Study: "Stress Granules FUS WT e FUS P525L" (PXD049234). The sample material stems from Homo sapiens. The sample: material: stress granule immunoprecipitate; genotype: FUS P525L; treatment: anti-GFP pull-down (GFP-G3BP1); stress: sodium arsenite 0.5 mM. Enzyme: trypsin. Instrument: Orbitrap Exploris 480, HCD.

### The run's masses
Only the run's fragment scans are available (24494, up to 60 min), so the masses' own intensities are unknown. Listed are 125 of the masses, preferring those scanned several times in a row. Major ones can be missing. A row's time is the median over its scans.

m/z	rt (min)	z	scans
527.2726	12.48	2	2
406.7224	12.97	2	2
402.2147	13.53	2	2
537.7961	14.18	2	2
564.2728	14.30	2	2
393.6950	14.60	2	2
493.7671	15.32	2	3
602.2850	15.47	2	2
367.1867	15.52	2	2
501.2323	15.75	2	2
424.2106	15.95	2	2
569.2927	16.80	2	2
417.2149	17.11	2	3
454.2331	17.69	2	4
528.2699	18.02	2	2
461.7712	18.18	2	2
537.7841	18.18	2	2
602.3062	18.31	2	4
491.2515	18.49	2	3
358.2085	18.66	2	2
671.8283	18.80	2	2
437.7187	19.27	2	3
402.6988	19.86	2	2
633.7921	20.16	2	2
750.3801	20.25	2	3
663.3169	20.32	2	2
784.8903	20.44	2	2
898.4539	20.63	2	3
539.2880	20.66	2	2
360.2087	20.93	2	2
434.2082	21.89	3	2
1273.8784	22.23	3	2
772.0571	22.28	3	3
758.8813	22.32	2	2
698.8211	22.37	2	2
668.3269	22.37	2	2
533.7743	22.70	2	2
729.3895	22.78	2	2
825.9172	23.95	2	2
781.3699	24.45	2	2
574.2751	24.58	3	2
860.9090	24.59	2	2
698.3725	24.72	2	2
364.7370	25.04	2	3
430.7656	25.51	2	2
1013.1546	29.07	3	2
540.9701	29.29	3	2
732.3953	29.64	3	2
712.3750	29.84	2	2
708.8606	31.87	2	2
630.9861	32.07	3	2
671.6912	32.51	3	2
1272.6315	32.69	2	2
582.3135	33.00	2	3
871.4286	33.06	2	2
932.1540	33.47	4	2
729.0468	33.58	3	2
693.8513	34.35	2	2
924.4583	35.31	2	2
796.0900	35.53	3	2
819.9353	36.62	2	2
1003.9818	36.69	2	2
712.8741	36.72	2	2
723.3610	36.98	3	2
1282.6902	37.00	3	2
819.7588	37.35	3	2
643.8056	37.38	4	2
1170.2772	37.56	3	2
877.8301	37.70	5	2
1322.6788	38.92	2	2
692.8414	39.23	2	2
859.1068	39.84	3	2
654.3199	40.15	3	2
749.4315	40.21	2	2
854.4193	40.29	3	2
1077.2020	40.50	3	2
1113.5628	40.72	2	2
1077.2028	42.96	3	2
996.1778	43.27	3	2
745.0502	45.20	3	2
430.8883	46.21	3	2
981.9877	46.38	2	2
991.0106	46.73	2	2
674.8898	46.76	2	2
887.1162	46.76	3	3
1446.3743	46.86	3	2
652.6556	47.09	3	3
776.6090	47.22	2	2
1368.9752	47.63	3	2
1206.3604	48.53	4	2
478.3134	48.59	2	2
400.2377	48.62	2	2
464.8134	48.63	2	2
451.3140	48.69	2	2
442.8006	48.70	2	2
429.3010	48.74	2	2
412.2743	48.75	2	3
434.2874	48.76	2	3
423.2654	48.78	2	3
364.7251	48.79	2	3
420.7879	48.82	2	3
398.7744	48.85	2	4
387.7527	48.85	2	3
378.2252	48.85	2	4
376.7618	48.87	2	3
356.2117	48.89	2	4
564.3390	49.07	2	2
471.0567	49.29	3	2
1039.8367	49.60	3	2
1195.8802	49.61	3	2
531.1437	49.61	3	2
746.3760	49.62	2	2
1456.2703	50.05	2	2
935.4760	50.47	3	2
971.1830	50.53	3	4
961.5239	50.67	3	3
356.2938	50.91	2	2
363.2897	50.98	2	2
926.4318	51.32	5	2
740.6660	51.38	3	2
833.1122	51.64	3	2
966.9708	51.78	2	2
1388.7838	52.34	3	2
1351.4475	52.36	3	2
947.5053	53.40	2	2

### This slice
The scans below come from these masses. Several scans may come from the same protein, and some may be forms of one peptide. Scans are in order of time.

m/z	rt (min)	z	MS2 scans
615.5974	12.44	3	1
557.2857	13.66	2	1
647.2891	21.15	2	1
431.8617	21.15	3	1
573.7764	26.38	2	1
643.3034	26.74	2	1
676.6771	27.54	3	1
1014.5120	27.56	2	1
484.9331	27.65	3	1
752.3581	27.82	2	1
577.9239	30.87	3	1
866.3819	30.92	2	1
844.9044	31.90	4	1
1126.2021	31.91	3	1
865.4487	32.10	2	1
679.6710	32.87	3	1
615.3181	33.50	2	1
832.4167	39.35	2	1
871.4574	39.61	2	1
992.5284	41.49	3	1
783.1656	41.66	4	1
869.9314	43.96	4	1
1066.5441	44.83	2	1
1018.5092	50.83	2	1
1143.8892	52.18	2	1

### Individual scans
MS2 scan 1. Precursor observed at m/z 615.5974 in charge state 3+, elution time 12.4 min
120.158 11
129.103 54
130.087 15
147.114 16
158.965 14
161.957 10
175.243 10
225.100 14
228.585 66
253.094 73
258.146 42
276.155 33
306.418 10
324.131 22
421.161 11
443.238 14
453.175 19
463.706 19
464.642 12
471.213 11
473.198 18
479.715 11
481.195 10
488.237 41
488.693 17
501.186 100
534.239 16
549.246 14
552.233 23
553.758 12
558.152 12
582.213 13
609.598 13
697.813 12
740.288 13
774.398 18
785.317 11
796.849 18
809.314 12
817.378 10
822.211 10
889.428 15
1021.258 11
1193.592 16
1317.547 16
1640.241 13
Identified fragments: y1 at 147.114, y2 at 276.155, y4 at 488.237, y7 at 774.398, y8 at 889.428, y15++ at 796.849, b2 at 253.094, b3 at 324.131, b4 at 453.175, b5 at 582.213, b7 at 740.288, b15++ at 785.317, y1-H2O at 129.103, y1-NH3 at 130.087, y2-H2O at 258.146, y4-NH3 at 471.213, b8-H2O at 809.314, a2 at 225.100, prec-H2O+++ at 609.598
Best match: DHAEEGTSEDGTKPDEK, confident
From: G patch domain-containing protein 8 (GPATCH8, Q9UKJ3)

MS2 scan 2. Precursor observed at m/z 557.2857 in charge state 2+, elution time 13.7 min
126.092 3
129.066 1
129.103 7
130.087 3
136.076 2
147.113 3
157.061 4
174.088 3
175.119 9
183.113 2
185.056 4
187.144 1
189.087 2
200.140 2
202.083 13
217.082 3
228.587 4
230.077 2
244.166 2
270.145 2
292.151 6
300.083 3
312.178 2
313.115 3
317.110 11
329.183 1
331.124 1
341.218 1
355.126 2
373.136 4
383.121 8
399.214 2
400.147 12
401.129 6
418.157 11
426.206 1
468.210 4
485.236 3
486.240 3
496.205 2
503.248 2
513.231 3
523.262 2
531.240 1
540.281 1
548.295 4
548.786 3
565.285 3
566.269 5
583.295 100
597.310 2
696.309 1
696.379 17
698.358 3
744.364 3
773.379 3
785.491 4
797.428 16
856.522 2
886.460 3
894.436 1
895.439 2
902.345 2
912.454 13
Identified fragments: y1 at 175.119, y4 at 540.281, y5 at 597.310, y6 at 698.358, y7 at 797.428, y7++ at 399.214, y4-NH3 at 523.262
Best match: QSTVTGHVER, likely
From: Enhancer of mRNA-decapping protein 4 (EDC4, Q6P2E9), if the peptide is right

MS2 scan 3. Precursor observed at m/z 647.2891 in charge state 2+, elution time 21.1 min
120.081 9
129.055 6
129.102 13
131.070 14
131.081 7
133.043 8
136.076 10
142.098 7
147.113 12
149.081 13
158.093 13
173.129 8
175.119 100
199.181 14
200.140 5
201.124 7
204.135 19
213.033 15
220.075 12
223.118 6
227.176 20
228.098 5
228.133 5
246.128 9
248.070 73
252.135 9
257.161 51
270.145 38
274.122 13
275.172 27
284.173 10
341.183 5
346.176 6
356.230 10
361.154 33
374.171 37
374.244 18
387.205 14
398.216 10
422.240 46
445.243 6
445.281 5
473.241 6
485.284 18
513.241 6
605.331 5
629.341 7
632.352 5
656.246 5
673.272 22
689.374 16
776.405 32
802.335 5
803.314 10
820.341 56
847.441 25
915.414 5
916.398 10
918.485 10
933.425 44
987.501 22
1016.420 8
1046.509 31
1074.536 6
Identified fragments: y1 at 147.113, y2 at 284.173, y3 at 398.216, y4 at 513.241, y5 at 673.272, y6 at 820.341, y7 at 933.425, y8 at 1046.509, b2 at 248.070, b3 at 361.154, y1-H2O at 129.102, y5-NH3 at 656.246, y6-H2O at 802.335, y6-NH3 at 803.314, y7-H2O at 915.414, y7-NH3 at 916.398, a2 at 220.075, internal LLF at 374.244, internal C(+57.02)LL at 387.205, imm F at 120.081, imm C(cam) at 133.043
Best match: SC(+57.02)LLFC(+57.02)DNHK, confident
From: Enhancer of mRNA-decapping protein 4 (EDC4, Q6P2E9)

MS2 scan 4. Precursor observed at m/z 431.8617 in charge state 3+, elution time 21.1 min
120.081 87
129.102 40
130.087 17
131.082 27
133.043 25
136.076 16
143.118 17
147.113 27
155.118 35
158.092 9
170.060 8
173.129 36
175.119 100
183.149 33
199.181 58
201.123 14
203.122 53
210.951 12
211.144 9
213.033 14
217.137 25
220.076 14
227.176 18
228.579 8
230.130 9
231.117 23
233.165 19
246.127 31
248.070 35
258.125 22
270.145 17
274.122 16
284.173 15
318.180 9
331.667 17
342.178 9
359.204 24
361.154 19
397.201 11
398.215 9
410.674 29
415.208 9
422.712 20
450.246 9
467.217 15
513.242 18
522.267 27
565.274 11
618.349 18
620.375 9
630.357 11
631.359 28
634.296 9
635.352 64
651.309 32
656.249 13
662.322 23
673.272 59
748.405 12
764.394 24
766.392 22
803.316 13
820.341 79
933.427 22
The same neutral mass as scan 3, at another charge and at about the same time. Shared peaks include that scan's b3, y1, y2, y3, y4, y5, y6 and y7.
Identified fragments: y1 at 147.113, y2 at 284.173, y3 at 398.215, y4 at 513.242, y5 at 673.272, y6 at 820.341, y6++ at 410.674, y7 at 933.427, y7++ at 467.217, b2 at 248.070, b3 at 361.154, y1-H2O at 129.102, y1-NH3 at 130.087, y5-NH3 at 656.249, y6-NH3 at 803.316, a2 at 220.076, imm F at 120.081, imm C(cam) at 133.043
Best match: SC(+57.02)LLFC(+57.02)DNHK, confident
From: Enhancer of mRNA-decapping protein 4 (EDC4, Q6P2E9)

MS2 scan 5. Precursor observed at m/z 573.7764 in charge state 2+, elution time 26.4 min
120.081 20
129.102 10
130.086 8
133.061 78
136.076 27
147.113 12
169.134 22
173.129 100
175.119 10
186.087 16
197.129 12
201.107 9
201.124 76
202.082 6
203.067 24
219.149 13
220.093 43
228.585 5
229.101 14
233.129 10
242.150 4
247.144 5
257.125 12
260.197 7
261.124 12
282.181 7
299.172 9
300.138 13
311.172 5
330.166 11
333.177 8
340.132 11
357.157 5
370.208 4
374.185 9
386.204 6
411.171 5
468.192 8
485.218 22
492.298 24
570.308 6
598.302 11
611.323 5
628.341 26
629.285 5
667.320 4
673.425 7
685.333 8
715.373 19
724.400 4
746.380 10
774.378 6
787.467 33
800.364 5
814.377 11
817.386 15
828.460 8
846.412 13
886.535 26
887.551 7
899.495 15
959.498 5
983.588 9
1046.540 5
Identified fragments: y1 at 133.061, y2 at 220.093, y3 at 333.177, y8 at 817.386, b2 at 201.124, b3 at 330.166, b8 at 814.377, y2-H2O at 202.082, y2-NH3 at 203.067, y8-NH3 at 800.364, a2 at 173.129, internal AGQ at 257.125, internal GQL at 299.172, internal PMA at 300.138, internal PMAG at 357.157, internal AGQL at 370.208, internal GQLS at 386.204, internal PMAGQ at 485.218, internal PMAGQL at 598.302
Best match: SLEPMAGQLSN, confident
From: Enhancer of mRNA-decapping protein 4 (EDC4, Q6P2E9)

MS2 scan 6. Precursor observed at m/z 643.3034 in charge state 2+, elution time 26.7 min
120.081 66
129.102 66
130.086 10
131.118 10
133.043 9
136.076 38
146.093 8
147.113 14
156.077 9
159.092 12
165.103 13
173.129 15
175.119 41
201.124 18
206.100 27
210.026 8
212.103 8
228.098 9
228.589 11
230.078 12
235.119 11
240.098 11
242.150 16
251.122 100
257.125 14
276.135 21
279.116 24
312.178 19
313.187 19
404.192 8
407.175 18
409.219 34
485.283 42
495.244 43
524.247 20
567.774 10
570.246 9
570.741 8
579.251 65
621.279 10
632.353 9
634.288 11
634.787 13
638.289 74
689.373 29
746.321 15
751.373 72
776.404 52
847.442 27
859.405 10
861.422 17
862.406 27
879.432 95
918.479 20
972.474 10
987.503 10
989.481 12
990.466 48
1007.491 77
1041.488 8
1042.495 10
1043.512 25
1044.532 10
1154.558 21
Identified fragments: y1 at 175.119, y3 at 409.219, y4 at 524.247, y5 at 638.289, y6 at 751.373, y7 at 879.432, y8 at 1007.491, y9 at 1154.558, b2 at 279.116, b3 at 407.175, y7-H2O at 861.422, y7-NH3 at 862.406, y8-H2O at 989.481, y8-NH3 at 990.466, y8-H2O++ at 495.244, a2 at 251.122, prec-NH3++ at 634.787, internal ND at 230.078, internal QI at 242.150, internal QQ at 257.125, internal FQ at 276.135, internal FQQ at 404.192, imm F at 120.081
Best match: MFQQINDSFR, confident
From: Enhancer of mRNA-decapping protein 4 (EDC4, Q6P2E9)

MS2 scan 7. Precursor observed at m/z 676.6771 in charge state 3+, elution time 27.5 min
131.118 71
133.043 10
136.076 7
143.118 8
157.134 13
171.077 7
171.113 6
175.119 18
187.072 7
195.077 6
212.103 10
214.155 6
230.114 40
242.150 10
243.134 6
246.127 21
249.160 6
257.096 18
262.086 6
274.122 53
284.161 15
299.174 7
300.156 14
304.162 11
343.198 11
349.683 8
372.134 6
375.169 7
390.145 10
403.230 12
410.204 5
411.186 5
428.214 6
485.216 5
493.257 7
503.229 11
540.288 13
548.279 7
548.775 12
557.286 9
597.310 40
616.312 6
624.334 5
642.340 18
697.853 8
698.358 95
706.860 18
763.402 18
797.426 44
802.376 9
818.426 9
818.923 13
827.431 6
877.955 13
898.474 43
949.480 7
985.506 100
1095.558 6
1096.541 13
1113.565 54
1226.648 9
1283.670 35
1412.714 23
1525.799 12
Identified fragments: y1 at 175.119, y2 at 304.162, y3 at 403.230, y4 at 540.288, y5 at 597.310, y6 at 698.358, y6++ at 349.683, y7 at 797.426, y8 at 898.474, y9 at 985.506, y9++ at 493.257, y10 at 1113.565, y10++ at 557.286, y11 at 1226.648, y12 at 1283.670, y12++ at 642.340, y13 at 1412.714, y13++ at 706.860, y14 at 1525.799, y14++ at 763.402, y15++ at 827.431, y16++ at 877.955, b2 at 274.122, b3 at 375.169, b4 at 503.229, b5 at 616.312, b7 at 802.376, y10-H2O at 1095.558, y10-NH3 at 1096.541, y10-H2O++ at 548.279, y10-NH3++ at 548.775, y13-H2O++ at 697.853, y15-H2O++ at 818.426, y15-NH3++ at 818.923, b4-H2O at 485.216, a2 at 246.127, internal GL-CO at 143.118, internal GL at 171.113, internal EG at 187.072, internal TQ-H2O at 212.103, internal QL-CO at 214.155, internal TQ at 230.114, internal QL at 242.150, internal LE at 243.134, internal C(+57.02)T at 262.086, internal GLQ at 299.174, internal LEG at 300.156, internal TQL at 343.198, internal C(+57.02)TQ-H2O at 372.134, internal C(+57.02)TQ at 390.145, internal QLEG at 428.214, imm C(cam) at 133.043
Best match: LC(+57.02)TQLEGLQSTVTGHVER, confident
From: Enhancer of mRNA-decapping protein 4 (EDC4, Q6P2E9)

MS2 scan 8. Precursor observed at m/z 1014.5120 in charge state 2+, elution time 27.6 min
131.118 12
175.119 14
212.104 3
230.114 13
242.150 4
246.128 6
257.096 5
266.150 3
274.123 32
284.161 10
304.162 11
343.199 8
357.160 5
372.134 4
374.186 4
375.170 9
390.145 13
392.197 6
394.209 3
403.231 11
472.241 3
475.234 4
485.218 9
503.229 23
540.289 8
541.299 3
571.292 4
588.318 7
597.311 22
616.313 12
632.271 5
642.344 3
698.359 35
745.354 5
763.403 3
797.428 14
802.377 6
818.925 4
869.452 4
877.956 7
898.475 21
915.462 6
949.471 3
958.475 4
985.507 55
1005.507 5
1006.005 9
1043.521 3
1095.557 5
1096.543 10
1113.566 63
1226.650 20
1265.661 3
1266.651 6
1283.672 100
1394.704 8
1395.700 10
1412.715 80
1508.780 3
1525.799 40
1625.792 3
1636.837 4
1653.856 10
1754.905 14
The same neutral mass as scan 7, at another charge and at about the same time. Shared peaks include scan 7's y10, y11, y12, y12++, y13, y14, y14++ and y16++.
Identified fragments: y1 at 175.119, y2 at 304.162, y3 at 403.231, y4 at 540.289, y5 at 597.311, y6 at 698.359, y7 at 797.428, y8 at 898.475, y9 at 985.507, y10 at 1113.566, y11 at 1226.650, y12 at 1283.672, y12++ at 642.344, y13 at 1412.715, y14 at 1525.799, y14++ at 763.403, y15 at 1653.856, y16 at 1754.905, y16++ at 877.956, b2 at 274.123, b3 at 375.170, b4 at 503.229, b5 at 616.313, b6 at 745.354, b7 at 802.377, b8 at 915.462, b9 at 1043.521, b15 at 1625.792, y10-H2O at 1095.557, y10-NH3 at 1096.543, y12-H2O at 1265.661, y12-NH3 at 1266.651, y13-H2O at 1394.704, y13-NH3 at 1395.700, y14-NH3 at 1508.780, y15-NH3 at 1636.837, y15-NH3++ at 818.925, b3-H2O at 357.160, b4-H2O at 485.218, a2 at 246.128, a4 at 475.234, a5 at 588.318, prec-H2O++ at 1005.507, prec-NH3++ at 1006.005, internal TQ-H2O at 212.104, internal TQ at 230.114, internal QL at 242.150, internal TQL at 343.199, internal C(+57.02)TQ-H2O at 372.134, internal C(+57.02)TQ at 390.145, internal TQLE at 472.241
Best match: LC(+57.02)TQLEGLQSTVTGHVER, confident
From: Enhancer of mRNA-decapping protein 4 (EDC4, Q6P2E9)

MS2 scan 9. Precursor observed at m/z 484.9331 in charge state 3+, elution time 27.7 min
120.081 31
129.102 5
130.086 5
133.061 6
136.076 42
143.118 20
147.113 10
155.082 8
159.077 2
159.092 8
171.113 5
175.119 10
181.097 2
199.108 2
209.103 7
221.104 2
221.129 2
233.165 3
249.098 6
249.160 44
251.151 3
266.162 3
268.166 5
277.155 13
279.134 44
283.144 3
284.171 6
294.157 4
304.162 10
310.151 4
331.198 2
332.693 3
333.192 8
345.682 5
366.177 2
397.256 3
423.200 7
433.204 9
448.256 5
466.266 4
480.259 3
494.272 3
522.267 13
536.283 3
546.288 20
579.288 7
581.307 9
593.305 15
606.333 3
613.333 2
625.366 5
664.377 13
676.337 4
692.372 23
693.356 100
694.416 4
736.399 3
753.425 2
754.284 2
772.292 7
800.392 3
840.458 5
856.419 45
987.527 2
Identified fragments: y1 at 147.113, y2 at 284.171, y3 at 397.256, y5 at 625.366, y6 at 753.425, y7 at 840.458, y8 at 987.527, y8++ at 494.272, b2 at 155.082, b3 at 268.166, b5 at 466.266, b6 at 613.333, y1-H2O at 129.102, y1-NH3 at 130.086, y2-H2O at 266.162, y6-NH3 at 736.399, b5-H2O at 448.256, imm F at 120.081
Best match: PGLPTFSQEVLHK, confident
From: Zinc finger protein 512 (ZNF512, Q96ME7)

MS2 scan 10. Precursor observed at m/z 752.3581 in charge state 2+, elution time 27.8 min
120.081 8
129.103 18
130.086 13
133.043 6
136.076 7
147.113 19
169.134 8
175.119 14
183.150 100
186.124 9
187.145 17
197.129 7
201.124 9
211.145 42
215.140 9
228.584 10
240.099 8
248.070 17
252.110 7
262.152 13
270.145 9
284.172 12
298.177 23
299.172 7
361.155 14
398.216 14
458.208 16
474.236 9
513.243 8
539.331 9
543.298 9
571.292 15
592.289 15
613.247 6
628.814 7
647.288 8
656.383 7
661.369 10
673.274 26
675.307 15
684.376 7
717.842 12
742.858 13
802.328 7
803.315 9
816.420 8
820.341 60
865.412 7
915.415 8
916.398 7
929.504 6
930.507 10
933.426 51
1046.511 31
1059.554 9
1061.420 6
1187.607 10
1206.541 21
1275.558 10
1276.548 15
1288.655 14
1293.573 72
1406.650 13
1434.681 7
Against scan 3, this peptide measures about 210.14 Da heavier. Recurring here: scan 3's y1, y2, y3, y4, y5, y6, y7 and y8. Shifted by that mass: scan 3's b2 to 458.208 (b4 here), b3 to 571.292 (b5 here).
Identified fragments: y1 at 147.113, y2 at 284.172, y3 at 398.216, y4 at 513.243, y5 at 673.274, y6 at 820.341, y7 at 933.426, y8 at 1046.511, y9 at 1206.541, y10 at 1293.573, y10++ at 647.288, y11 at 1406.650, b2 at 211.145, b3 at 298.177, b4 at 458.208, b5 at 571.292, b6 at 684.376, y1-H2O at 129.103, y1-NH3 at 130.086, y6-H2O at 802.328, y6-NH3 at 803.315, y7-H2O at 915.415, y7-NH3 at 916.398, y10-H2O at 1275.558, y10-NH3 at 1276.548, a2 at 183.150, a5 at 543.298, a6 at 656.383, internal LS at 201.124, internal SC(+57.02) at 248.070, internal NH at 252.110, internal LSC(+57.02) at 361.155, internal LSC(+57.02)L at 474.236, imm F at 120.081, imm C(cam) at 133.043
Best match: PLSC(+57.02)LLFC(+57.02)DNHK, confident
From: Enhancer of mRNA-decapping protein 4 (EDC4, Q6P2E9)

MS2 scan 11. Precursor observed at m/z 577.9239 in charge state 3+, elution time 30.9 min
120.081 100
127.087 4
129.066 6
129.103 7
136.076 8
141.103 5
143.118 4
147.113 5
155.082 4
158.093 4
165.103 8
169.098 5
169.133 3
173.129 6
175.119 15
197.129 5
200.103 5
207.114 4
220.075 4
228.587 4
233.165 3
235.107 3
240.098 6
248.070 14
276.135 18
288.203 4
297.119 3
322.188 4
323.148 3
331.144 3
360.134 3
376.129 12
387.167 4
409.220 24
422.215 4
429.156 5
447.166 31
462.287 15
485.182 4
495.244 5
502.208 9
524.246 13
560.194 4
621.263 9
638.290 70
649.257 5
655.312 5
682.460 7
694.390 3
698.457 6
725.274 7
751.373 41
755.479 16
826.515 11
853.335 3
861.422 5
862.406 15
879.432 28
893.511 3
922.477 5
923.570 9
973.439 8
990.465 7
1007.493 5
Compared with scan 6, this peptide measures about 446.16 Da heavier. Shared peaks include that scan's y1, y3, y4, y5, y6, y7 and y8. Shifted by that mass: scan 6's b2 to 725.274 (b6 here), b3 to 853.335 (b7 here).
Identified fragments: y1 at 175.119, y2 at 322.188, y3 at 409.220, y4 at 524.246, y5 at 638.290, y6 at 751.373, y7 at 879.432, y8 at 1007.493, b2 at 248.070, b3 at 376.129, b4 at 447.166, b6 at 725.274, b7 at 853.335, y1-NH3 at 158.093, y5-NH3 at 621.263, y7-H2O at 861.422, y7-NH3 at 862.406, y8-NH3 at 990.465, y8-H2O++ at 495.244, b4-H2O at 429.156, b5-H2O at 560.194, a2 at 220.075, internal QA at 200.103, internal SF-CO at 207.114, internal SF at 235.107, internal FQ at 276.135, internal QAM at 331.144, internal C(+57.02)QA at 360.134, imm F at 120.081
Best match: SC(+57.02)QAMFQQINDSFR, confident
From: Enhancer of mRNA-decapping protein 4 (EDC4, Q6P2E9)

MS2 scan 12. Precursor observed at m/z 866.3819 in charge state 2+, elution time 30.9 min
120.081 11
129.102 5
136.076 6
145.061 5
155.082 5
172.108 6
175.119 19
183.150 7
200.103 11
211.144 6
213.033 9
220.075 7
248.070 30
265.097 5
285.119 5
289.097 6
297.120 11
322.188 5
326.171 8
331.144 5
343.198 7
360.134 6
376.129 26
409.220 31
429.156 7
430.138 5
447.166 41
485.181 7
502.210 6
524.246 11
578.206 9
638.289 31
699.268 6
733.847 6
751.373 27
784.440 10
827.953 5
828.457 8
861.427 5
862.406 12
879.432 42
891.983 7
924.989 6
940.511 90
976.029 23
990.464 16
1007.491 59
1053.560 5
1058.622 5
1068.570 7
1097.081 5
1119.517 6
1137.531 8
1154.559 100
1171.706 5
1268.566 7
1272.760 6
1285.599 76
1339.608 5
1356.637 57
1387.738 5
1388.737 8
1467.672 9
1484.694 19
Same neutral mass as scan 11, in a different charge state and at about the same time. The peaks in common include that scan's y1, y2, y3, y4, y5, y6, y7 and y8.
Identified fragments: y1 at 175.119, y2 at 322.188, y3 at 409.220, y4 at 524.246, y5 at 638.289, y6 at 751.373, y7 at 879.432, y8 at 1007.491, y9 at 1154.559, y10 at 1285.599, y11 at 1356.637, y12 at 1484.694, b2 at 248.070, b3 at 376.129, b4 at 447.166, b5 at 578.206, y7-H2O at 861.427, y7-NH3 at 862.406, y8-NH3 at 990.464, y9-NH3 at 1137.531, y10-NH3 at 1268.566, y11-NH3 at 1339.608, y12-NH3 at 1467.672, y12-H2O++ at 733.847, b4-H2O at 429.156, b4-NH3 at 430.138, a2 at 220.075, internal QA-CO at 172.108, internal QA at 200.103, internal C(+57.02)Q at 289.097, internal QAM at 331.144, internal C(+57.02)QA at 360.134, imm F at 120.081
Best match: SC(+57.02)QAMFQQINDSFR, confident
From: Enhancer of mRNA-decapping protein 4 (EDC4, Q6P2E9)

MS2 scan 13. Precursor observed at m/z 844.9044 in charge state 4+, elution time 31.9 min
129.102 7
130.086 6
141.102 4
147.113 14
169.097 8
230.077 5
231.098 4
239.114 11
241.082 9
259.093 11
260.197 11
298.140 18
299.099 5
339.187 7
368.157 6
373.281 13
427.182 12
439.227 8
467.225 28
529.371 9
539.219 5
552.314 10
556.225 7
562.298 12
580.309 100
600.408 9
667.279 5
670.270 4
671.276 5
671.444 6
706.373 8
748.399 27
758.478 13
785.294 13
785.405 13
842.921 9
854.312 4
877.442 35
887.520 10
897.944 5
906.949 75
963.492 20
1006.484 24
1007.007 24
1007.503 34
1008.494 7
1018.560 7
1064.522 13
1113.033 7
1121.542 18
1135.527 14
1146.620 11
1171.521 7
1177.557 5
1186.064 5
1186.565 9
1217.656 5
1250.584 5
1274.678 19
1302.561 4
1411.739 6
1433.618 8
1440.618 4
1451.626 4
Identified fragments: y1 at 147.113, y2 at 260.197, y3 at 373.281, y5 at 529.371, y6 at 600.408, y7 at 671.444, y8 at 758.478, y9 at 887.520, y10 at 1018.560, y12 at 1146.620, y13 at 1217.656, y14 at 1274.678, y15 at 1411.739, y15++ at 706.373, y17++ at 785.405, y18++ at 842.921, y20++ at 906.949, y21++ at 963.492, y22++ at 1007.007, y23++ at 1064.522, y24++ at 1121.542, y25++ at 1186.064, y26++ at 1250.584, b2 at 239.114, b3 at 368.157, b4 at 467.225, b5 at 580.309, b6++ at 339.187, b7 at 748.399, b8 at 877.442, b8++ at 439.227, b9 at 1006.484, b10 at 1135.527, b13 at 1451.626, y1-H2O at 129.102, y1-NH3 at 130.086, y20-H2O++ at 897.944, y24-NH3++ at 1113.033, y25-NH3++ at 1177.557, b5-H2O at 562.298, b13-H2O at 1433.618, b24-NH3++ at 1171.521, a5 at 552.314, internal PA-CO at 141.102, internal PA at 169.097, internal ND at 230.077, internal TE at 231.098, internal EE-H2O at 241.082, internal EE at 259.093, internal PAE at 298.140, internal PAEE at 427.182, internal PAEEE at 556.225, internal PAEEEN at 670.270, y22++ isotope at 1007.503, y25++ isotope at 1186.565
Best match: HTEVLPAEEENDSLGADGTHGAGAMESAAGVLIK, confident
From: Enhancer of mRNA-decapping protein 4 (EDC4, Q6P2E9)

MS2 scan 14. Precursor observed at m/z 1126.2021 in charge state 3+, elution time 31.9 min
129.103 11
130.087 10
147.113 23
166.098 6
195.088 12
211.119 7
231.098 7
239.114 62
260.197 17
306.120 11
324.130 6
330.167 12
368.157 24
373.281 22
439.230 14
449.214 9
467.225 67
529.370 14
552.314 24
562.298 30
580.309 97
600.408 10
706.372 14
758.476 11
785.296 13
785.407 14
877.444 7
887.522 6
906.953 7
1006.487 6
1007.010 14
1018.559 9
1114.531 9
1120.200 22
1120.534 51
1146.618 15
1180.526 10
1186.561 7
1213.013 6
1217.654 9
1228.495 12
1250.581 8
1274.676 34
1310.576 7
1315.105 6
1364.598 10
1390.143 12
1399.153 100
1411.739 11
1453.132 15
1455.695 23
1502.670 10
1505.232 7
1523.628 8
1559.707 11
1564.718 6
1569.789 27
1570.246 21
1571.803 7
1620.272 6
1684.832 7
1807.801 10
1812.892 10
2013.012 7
The same neutral mass as scan 13, in a different charge state and at about the same time. Recurring here: scan 13's y13, y14, y15, y15++, y17++, y20++, y22++ and y26++.
Identified fragments: y1 at 147.113, y2 at 260.197, y3 at 373.281, y5 at 529.370, y6 at 600.408, y8 at 758.476, y9 at 887.522, y10 at 1018.559, y12 at 1146.618, y13 at 1217.654, y14 at 1274.676, y15 at 1411.739, y15++ at 706.372, y17++ at 785.407, y18 at 1684.832, y20 at 1812.892, y20++ at 906.953, y22 at 2013.012, y22++ at 1007.010, y26++ at 1250.581, y27++ at 1315.105, y29++ at 1399.153, y30++ at 1455.695, y31++ at 1505.232, y33++ at 1620.272, b2 at 239.114, b3 at 368.157, b4 at 467.225, b5 at 580.309, b8 at 877.444, b9 at 1006.487, b12 at 1364.598, b14 at 1564.718, b17 at 1807.801, b30++ at 1453.132, b31++ at 1502.670, y1-H2O at 129.103, y1-NH3 at 130.087, y29-H2O++ at 1390.143, b4-H2O at 449.214, b5-H2O at 562.298, a2 at 211.119, a4 at 439.230, a5 at 552.314, prec-H2O+++ at 1120.200, prec-NH3+++ at 1120.534, internal HG at 195.088, internal TE at 231.098, internal TEV at 330.167
Best match: HTEVLPAEEENDSLGADGTHGAGAMESAAGVLIK, confident
From: Enhancer of mRNA-decapping protein 4 (EDC4, Q6P2E9)

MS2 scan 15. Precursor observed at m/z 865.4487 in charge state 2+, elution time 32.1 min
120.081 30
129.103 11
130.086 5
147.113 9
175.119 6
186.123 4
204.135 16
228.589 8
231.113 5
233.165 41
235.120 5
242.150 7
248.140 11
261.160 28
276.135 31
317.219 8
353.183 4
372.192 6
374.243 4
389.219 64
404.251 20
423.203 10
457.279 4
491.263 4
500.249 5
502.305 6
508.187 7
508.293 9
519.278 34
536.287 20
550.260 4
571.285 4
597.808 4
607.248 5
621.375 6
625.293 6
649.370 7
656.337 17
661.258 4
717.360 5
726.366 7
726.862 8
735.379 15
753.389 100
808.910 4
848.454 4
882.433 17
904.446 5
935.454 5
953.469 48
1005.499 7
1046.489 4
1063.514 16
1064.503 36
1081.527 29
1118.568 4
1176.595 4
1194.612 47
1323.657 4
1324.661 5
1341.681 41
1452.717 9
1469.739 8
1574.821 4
Identified fragments: y1 at 147.113, y2 at 204.135, y3 at 317.219, y4 at 404.251, y5 at 519.278, y6 at 656.337, y7 at 753.389, y8 at 882.433, y9 at 953.469, y10 at 1081.527, y11 at 1194.612, y11++ at 597.808, y12 at 1341.681, y13 at 1469.739, y13++ at 735.379, y14++ at 808.910, b2 at 261.160, b3 at 389.219, b4 at 536.287, b5 at 649.370, y1-H2O at 129.103, y1-NH3 at 130.086, y2-H2O at 186.123, y9-H2O at 935.454, y10-H2O at 1063.514, y10-NH3 at 1064.503, y11-H2O at 1176.595, y12-NH3 at 1324.661, y13-NH3 at 1452.717, y13-H2O++ at 726.366, y13-NH3++ at 726.862, b3-NH3 at 372.192, a2 at 233.165, a4 at 508.293, a5 at 621.375, internal PH at 235.120, internal LQ at 242.150, internal FQ-CO at 248.140, internal FQ at 276.135, internal FQF at 423.203, internal PHN(+0.98)SL at 550.260, imm F at 120.081
Best match: LFQFLQAEPHN(+0.98)SLGK, confident
From: Enhancer of mRNA-decapping protein 4 (EDC4, Q6P2E9)

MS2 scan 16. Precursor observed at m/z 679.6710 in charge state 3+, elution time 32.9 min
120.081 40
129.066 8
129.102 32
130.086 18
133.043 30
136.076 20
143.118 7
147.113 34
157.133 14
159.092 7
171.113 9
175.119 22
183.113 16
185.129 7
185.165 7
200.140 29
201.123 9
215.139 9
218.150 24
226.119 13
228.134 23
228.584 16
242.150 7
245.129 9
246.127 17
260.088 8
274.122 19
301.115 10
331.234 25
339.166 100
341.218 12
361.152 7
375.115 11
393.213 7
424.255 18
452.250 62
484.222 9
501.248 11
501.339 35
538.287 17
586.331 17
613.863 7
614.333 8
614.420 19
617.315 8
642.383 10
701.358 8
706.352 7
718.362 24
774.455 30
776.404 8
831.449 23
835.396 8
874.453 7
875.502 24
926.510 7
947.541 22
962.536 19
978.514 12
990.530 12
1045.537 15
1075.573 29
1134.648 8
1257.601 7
Identified fragments: y1 at 147.113, y2 at 218.150, y3 at 331.234, y5 at 501.339, y6 at 614.420, y7 at 774.455, y8 at 875.502, y9 at 962.536, b2 at 228.134, b3 at 341.218, b4 at 501.248, b5 at 614.333, y1-H2O at 129.102, y1-NH3 at 130.086, y2-NH3 at 201.123, b4-NH3 at 484.222, a2 at 200.140, internal SGD at 260.088, internal C(+57.02)LS at 361.152, internal SGDD at 375.115, imm C(cam) at 133.043
Best match: QVIC(+57.02)LSGDDSSTC(+57.02)IGILAK, confident
From: Enhancer of mRNA-decapping protein 4 (EDC4, Q6P2E9)

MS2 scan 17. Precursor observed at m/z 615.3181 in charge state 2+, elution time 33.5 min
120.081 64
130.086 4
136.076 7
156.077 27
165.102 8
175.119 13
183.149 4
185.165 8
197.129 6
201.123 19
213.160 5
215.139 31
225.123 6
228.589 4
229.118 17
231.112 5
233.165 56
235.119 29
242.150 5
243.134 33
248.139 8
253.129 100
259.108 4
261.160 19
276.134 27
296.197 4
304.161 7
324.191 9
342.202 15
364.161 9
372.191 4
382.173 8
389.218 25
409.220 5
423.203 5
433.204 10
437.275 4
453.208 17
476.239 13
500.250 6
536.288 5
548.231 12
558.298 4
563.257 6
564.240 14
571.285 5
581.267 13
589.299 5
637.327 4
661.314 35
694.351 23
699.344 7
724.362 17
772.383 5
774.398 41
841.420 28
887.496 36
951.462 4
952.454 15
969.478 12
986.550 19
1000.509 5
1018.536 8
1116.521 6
Relative to scan 15, the neutral mass is about 500.26 Da lighter. The peaks in common include scan 15's b2, b3 and b4. Shifted by that mass: scan 15's y6 to 156.077 (y1 here), y7 to 253.129 (y2 here), y8 to 382.173 (y3 here), y9 to 453.208 (y4 here), y10 to 581.267 (y5 here).
Identified fragments: y1 at 156.077, y2 at 253.129, y3 at 382.173, y4 at 453.208, y5 at 581.267, y6 at 694.351, y7 at 841.420, y8 at 969.478, b2 at 261.160, b3 at 389.218, b4 at 536.288, y2-H2O at 235.119, y3-H2O at 364.161, y5-H2O at 563.257, y5-NH3 at 564.240, y8-H2O at 951.462, y8-NH3 at 952.454, y8-H2O++ at 476.239, b3-NH3 at 372.191, a2 at 233.165, internal LQ at 242.150, internal FQ-CO at 248.139, internal FQ at 276.134, internal FQF at 423.203, imm F at 120.081
Best match: LFQFLQAEPH, confident
From: Enhancer of mRNA-decapping protein 4 (EDC4, Q6P2E9)

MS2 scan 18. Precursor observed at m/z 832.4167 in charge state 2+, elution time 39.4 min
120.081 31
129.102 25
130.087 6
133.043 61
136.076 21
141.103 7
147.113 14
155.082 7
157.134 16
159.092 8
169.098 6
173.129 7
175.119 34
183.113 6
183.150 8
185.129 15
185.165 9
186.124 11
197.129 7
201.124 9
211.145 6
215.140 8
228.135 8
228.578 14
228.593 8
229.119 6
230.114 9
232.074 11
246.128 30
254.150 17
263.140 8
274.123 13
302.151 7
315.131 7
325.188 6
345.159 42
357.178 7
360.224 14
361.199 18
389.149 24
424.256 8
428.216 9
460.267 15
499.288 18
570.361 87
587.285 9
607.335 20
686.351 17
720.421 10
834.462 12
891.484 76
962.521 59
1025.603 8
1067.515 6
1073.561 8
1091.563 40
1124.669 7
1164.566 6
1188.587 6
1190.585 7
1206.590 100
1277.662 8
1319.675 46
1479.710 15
Identified fragments: y1 at 175.119, y2 at 361.199, y3 at 460.267, y4 at 607.335, y5 at 720.421, y6 at 834.462, y7 at 891.484, y8 at 962.521, y9 at 1091.563, y10 at 1206.590, y11 at 1319.675, y12 at 1479.710, b2 at 185.129, b3 at 345.159, y9-H2O at 1073.561, y10-H2O at 1188.587, a2 at 157.134, internal LD-CO at 201.124, internal NL at 228.135, internal LD at 229.119, internal AC(+57.02) at 232.074, internal C(+57.02)L-CO at 246.128, internal C(+57.02)L at 274.123, internal C(+57.02)LD at 389.149, imm F at 120.081, imm C(cam) at 133.043, imm W at 159.092
Best match: LAC(+57.02)LDEAGNLFVWR, confident
From: Enhancer of mRNA-decapping protein 4 (EDC4, Q6P2E9)

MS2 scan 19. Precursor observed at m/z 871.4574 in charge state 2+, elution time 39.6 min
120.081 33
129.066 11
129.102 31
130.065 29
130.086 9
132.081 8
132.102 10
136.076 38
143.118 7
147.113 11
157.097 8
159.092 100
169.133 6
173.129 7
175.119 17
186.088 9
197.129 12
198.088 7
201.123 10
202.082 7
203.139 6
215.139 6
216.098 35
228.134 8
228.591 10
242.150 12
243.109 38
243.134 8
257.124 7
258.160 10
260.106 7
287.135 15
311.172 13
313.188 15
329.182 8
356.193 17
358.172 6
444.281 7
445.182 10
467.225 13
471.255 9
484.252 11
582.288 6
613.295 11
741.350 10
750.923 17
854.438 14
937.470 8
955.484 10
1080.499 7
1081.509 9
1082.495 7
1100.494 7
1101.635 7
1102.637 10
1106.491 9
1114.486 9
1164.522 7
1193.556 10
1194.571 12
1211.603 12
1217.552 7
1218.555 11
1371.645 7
Identified fragments: y1 at 132.102, y2 at 203.139, b3 at 243.109, b4 at 356.193, b5 at 484.252, b6 at 613.295, b7 at 741.350, b8 at 854.438, b9 at 955.484, b11 at 1211.603, y3-H2O at 313.188, b5-NH3 at 467.225, b9-H2O at 937.470, b11-NH3 at 1194.571, internal SQA at 287.135, internal QLS-H2O at 311.172, internal QLS at 329.182, internal TQQ at 358.172, internal QLTQ at 471.255
Best match: GGQLQEQLTQQLSQAL, confident
From: Enhancer of mRNA-decapping protein 4 (EDC4, Q6P2E9)

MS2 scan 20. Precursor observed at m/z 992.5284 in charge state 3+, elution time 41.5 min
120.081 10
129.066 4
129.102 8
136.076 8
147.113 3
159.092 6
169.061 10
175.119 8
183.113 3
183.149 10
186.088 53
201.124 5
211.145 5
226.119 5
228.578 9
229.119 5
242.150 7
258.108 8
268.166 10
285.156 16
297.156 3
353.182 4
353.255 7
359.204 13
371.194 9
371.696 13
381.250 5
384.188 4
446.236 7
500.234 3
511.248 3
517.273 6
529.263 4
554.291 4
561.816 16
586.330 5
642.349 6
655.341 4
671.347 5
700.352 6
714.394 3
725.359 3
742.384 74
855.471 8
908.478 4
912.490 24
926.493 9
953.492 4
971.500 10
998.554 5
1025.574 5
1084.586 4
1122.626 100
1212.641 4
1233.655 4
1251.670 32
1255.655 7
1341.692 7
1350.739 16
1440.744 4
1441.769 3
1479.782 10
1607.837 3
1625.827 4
Identified fragments: y1 at 175.119, y3 at 359.204, y4 at 446.236, y5 at 517.273, y7++ at 371.696, y8 at 855.471, y9 at 912.490, y10 at 1025.574, y11 at 1122.626, y11++ at 561.816, y12 at 1251.670, y13 at 1350.739, y14 at 1479.782, y15 at 1607.837, b2 at 186.088, b3 at 285.156, b6 at 554.291, b7 at 655.341, b10 at 926.493, b13 at 1255.655, b16 at 1625.827, y12-H2O at 1233.655, b2-NH3 at 169.061, b10-H2O at 908.478, internal LS-H2O at 183.113, internal PL-CO at 183.149, internal LS at 201.124, internal PL at 211.145, internal PQ at 226.119, internal EV at 229.119, internal LQ at 242.150, internal QE at 258.108, internal PLG at 268.166, internal PQA at 297.156, internal ELQ-H2O at 353.182, internal ELQ at 371.194, internal PLGL at 381.250, internal PQAS at 384.188, internal ELQE at 500.234, internal PTATSA at 529.263
Best match: GQVPTATSALSLELQEVEPLGLPQASPSR, confident
From: Enhancer of mRNA-decapping protein 4 (EDC4, Q6P2E9)

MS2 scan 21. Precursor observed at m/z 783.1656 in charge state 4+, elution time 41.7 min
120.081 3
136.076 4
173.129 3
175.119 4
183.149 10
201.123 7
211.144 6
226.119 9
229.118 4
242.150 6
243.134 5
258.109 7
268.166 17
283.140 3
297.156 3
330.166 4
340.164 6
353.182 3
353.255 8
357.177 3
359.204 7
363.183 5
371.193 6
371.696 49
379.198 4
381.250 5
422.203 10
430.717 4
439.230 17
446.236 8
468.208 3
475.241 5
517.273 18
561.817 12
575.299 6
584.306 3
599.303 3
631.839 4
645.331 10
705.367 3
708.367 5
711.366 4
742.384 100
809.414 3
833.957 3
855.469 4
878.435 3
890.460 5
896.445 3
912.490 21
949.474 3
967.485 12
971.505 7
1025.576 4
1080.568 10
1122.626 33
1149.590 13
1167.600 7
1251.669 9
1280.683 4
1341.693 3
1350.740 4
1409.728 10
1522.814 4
Compared with scan 20, the neutral mass is about 154.07 Da heavier. Shared peaks include that scan's y7++, y8, y9, y10, y11, y11++, y12 and y13. Moved by the same mass: that scan's b2 to 340.164 (b4 here), b3 to 439.230 (b5 here), b6 to 708.367 (b8 here), b7 to 809.414 (b9 here), b10 to 1080.568 (b12 here).
Identified fragments: y1 at 175.119, y3 at 359.204, y4 at 446.236, y5 at 517.273, y6 at 645.331, y7 at 742.384, y7++ at 371.696, y8 at 855.469, y9 at 912.490, y10 at 1025.576, y11 at 1122.626, y11++ at 561.817, y12 at 1251.669, y13 at 1350.740, b4 at 340.164, b5 at 439.230, b8 at 708.367, b9 at 809.414, b10 at 896.445, b11 at 967.485, b12 at 1080.568, b13 at 1167.600, b14 at 1280.683, b15 at 1409.728, b16 at 1522.814, y7-NH3++ at 363.183, b5-NH3 at 422.203, b10-H2O at 878.435, b11-H2O at 949.474, b13-H2O at 1149.590, internal LS-CO at 173.129, internal PL-CO at 183.149, internal LS at 201.123, internal PL at 211.144, internal PQ at 226.119, internal EV at 229.118, internal LQ at 242.150, internal LE at 243.134, internal QE at 258.109, internal PLG at 268.166, internal PGQ at 283.140, internal PQA at 297.156, internal SLE at 330.166, internal ELQ-H2O at 353.182, internal QEV at 357.177, internal ELQ at 371.193, internal PLGL at 381.250
Best match: GPGQVPTATSALSLELQEVEPLGLPQASPSR, confident
From: Enhancer of mRNA-decapping protein 4 (EDC4, Q6P2E9)

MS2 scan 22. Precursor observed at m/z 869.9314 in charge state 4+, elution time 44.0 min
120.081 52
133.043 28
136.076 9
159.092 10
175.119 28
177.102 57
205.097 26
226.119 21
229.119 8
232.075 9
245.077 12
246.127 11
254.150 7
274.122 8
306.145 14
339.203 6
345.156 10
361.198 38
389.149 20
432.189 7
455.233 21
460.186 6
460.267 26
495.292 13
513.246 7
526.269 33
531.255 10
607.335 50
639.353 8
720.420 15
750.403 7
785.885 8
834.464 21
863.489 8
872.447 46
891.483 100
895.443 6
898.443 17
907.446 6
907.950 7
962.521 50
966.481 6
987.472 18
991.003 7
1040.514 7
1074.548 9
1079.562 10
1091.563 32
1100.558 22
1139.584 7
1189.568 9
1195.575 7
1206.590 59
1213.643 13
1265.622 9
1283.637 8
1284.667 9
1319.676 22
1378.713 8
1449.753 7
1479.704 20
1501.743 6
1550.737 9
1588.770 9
Relative to scan 18, the neutral mass is about 1812.88 Da heavier. Recurring here: scan 18's y5, y6, y7, y8, y9, y10, y11 and y12.
Identified fragments: y1 at 175.119, y2 at 361.198, y3 at 460.267, y4 at 607.335, y5 at 720.420, y6 at 834.464, y7 at 891.483, y8 at 962.521, y9 at 1091.563, y10 at 1206.590, y11 at 1319.676, y12 at 1479.704, y13 at 1550.737, b2 at 205.097, b3 at 306.145, b15 at 1501.743, b16 at 1588.770, b18++ at 907.446, y10-NH3 at 1189.568, b4-H2O at 345.156, b5-H2O at 432.189, b6-H2O at 531.255, b16-H2O++ at 785.885, b18-H2O++ at 898.443, b20-NH3++ at 991.003, a2 at 177.102, internal PQ at 226.119, internal DL at 229.119, internal AC(+57.02) at 232.075, internal DE at 245.077, internal C(+57.02)L-CO at 246.127, internal C(+57.02)L at 274.122, internal PQL at 339.203, internal C(+57.02)LD at 389.149, internal AC(+57.02)LD at 460.186, imm F at 120.081, imm C(cam) at 133.043, imm W at 159.092, b18++ isotope at 907.950
Best match: GFTGSVADLAFAHLNSPQLAC(+57.02)LDEAGNLFVWR, confident
From: Enhancer of mRNA-decapping protein 4 (EDC4, Q6P2E9)

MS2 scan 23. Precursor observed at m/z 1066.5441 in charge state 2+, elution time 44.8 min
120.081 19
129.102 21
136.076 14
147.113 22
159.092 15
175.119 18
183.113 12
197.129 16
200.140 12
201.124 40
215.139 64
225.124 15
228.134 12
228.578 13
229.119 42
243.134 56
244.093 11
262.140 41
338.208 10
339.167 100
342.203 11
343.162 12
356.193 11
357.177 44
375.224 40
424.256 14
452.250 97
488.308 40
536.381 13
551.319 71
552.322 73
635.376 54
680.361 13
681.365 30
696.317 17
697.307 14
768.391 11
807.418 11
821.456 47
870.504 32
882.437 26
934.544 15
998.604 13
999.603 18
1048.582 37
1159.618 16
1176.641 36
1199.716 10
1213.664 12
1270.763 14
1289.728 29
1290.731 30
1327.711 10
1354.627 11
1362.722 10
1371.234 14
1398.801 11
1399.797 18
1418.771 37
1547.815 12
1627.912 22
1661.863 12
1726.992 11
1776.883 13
Identified fragments: y1 at 147.113, y2 at 262.140, y3 at 375.224, y4 at 488.308, y5 at 635.376, y6 at 821.456, y7 at 934.544, y8 at 1048.582, y9 at 1176.641, y10 at 1289.728, y11 at 1418.771, y12 at 1547.815, y13 at 1661.863, y14 at 1776.883, b2 at 243.134, y1-H2O at 129.102, y9-NH3 at 1159.618, b2-H2O at 225.124, b3-H2O at 338.208, b6-H2O at 696.317, b6-NH3 at 697.307, a2 at 215.139, internal NL-CO at 200.140, internal NL at 228.134, internal NE at 244.093, internal LLD at 342.203, internal LDN at 343.162, internal LQN at 356.193, imm F at 120.081, imm W at 159.092, y10 isotope at 1290.731
Best match: ELLDNEELQNLWFLLDK, confident
From: Serine/threonine-protein phosphatase 2A regulatory subunit B'' subunit gamma (PPP2R3C, Q969Q6)
Probably co-isolated: DLQVSVESQQVQQVEVEATVKPELTAALR/3 at m/z 1065.57, with y1 at 175.119, b2 at 229.119, b3 at 357.177, y8 at 870.504, y9 at 998.604, y13 at 1398.801

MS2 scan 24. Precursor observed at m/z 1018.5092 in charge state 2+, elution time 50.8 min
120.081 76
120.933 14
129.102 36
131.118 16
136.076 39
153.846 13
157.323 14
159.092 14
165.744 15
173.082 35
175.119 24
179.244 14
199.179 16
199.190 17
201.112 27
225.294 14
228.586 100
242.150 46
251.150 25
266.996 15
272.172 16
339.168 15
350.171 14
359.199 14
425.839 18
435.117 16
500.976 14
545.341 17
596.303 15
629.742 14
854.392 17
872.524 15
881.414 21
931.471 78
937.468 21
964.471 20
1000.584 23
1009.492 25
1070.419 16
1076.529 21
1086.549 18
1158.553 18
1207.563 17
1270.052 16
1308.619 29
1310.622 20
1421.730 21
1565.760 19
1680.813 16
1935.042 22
Identified fragments: y1 at 175.119, y2 at 272.172, y3 at 359.199, y11 at 1076.529, y12 at 1207.563, y13 at 1308.619, y14 at 1421.730, y16 at 1565.760, y17 at 1680.813, b2 at 242.150, b6-H2O at 596.303, prec-NH3++ at 1009.492
Best match: LQLDGSLTMSSSGSLQASPR as its M+1 isotope, confident
From: Enhancer of mRNA-decapping protein 4 (EDC4, Q6P2E9)

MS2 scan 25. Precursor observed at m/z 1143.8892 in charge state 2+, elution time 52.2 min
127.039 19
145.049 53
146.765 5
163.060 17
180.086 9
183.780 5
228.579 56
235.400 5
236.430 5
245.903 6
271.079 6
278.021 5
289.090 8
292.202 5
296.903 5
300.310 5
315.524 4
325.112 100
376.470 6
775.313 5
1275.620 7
Identified fragments: -
Best match: not identified

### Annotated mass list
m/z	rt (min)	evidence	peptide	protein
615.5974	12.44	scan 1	DHAEEGTSEDGTKPDEK	GPATCH8
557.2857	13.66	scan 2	QSTVTGHVER (uncertain)	EDC4, if the peptide is right
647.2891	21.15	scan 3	SC(+57.02)LLFC(+57.02)DNHK	EDC4
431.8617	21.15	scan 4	SC(+57.02)LLFC(+57.02)DNHK	EDC4
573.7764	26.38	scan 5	SLEPMAGQLSN	EDC4
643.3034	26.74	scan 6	MFQQINDSFR	EDC4
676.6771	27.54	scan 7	LC(+57.02)TQLEGLQSTVTGHVER	EDC4
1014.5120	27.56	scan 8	LC(+57.02)TQLEGLQSTVTGHVER	EDC4
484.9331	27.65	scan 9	PGLPTFSQEVLHK	ZNF512
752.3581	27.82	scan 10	PLSC(+57.02)LLFC(+57.02)DNHK	EDC4
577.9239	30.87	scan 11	SC(+57.02)QAMFQQINDSFR	EDC4
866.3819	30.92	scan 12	SC(+57.02)QAMFQQINDSFR	EDC4
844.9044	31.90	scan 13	HTEVLPAEEENDSLGADGTHGAGAMESAAGVLIK	EDC4
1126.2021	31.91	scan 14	HTEVLPAEEENDSLGADGTHGAGAMESAAGVLIK	EDC4
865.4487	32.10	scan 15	LFQFLQAEPHN(+0.98)SLGK	EDC4
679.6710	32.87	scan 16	QVIC(+57.02)LSGDDSSTC(+57.02)IGILAK	EDC4
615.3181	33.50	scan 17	LFQFLQAEPH	EDC4
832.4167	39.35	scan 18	LAC(+57.02)LDEAGNLFVWR	EDC4
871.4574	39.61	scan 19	GGQLQEQLTQQLSQAL	EDC4
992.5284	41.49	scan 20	GQVPTATSALSLELQEVEPLGLPQASPSR	EDC4
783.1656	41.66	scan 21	GPGQVPTATSALSLELQEVEPLGLPQASPSR	EDC4
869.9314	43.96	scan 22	GFTGSVADLAFAHLNSPQLAC(+57.02)LDEAGNLFVWR	EDC4
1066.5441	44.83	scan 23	ELLDNEELQNLWFLLDK	PPP2R3C
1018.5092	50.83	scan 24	LQLDGSLTMSSSGSLQASPR as its M+1 isotope	EDC4
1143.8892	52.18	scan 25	unknown	-

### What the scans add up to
- Scans 3, 4, 5, 6, 7, 8, 10, 11, 12, 13, 14, 15, 16, 17, 18, 19, 20, 21, 22 and 24: 16 peptides of Enhancer of mRNA-decapping protein 4 (EDC4, Q6P2E9). These scans cover residues 78-96, 174-205, 347-358, 474-507, 659-678, 696-726, 975-992, 1016-1031, 1058-1068, 1129-1142 and 1369-1383 of its 1401 residues. Scan 2 may belong here too.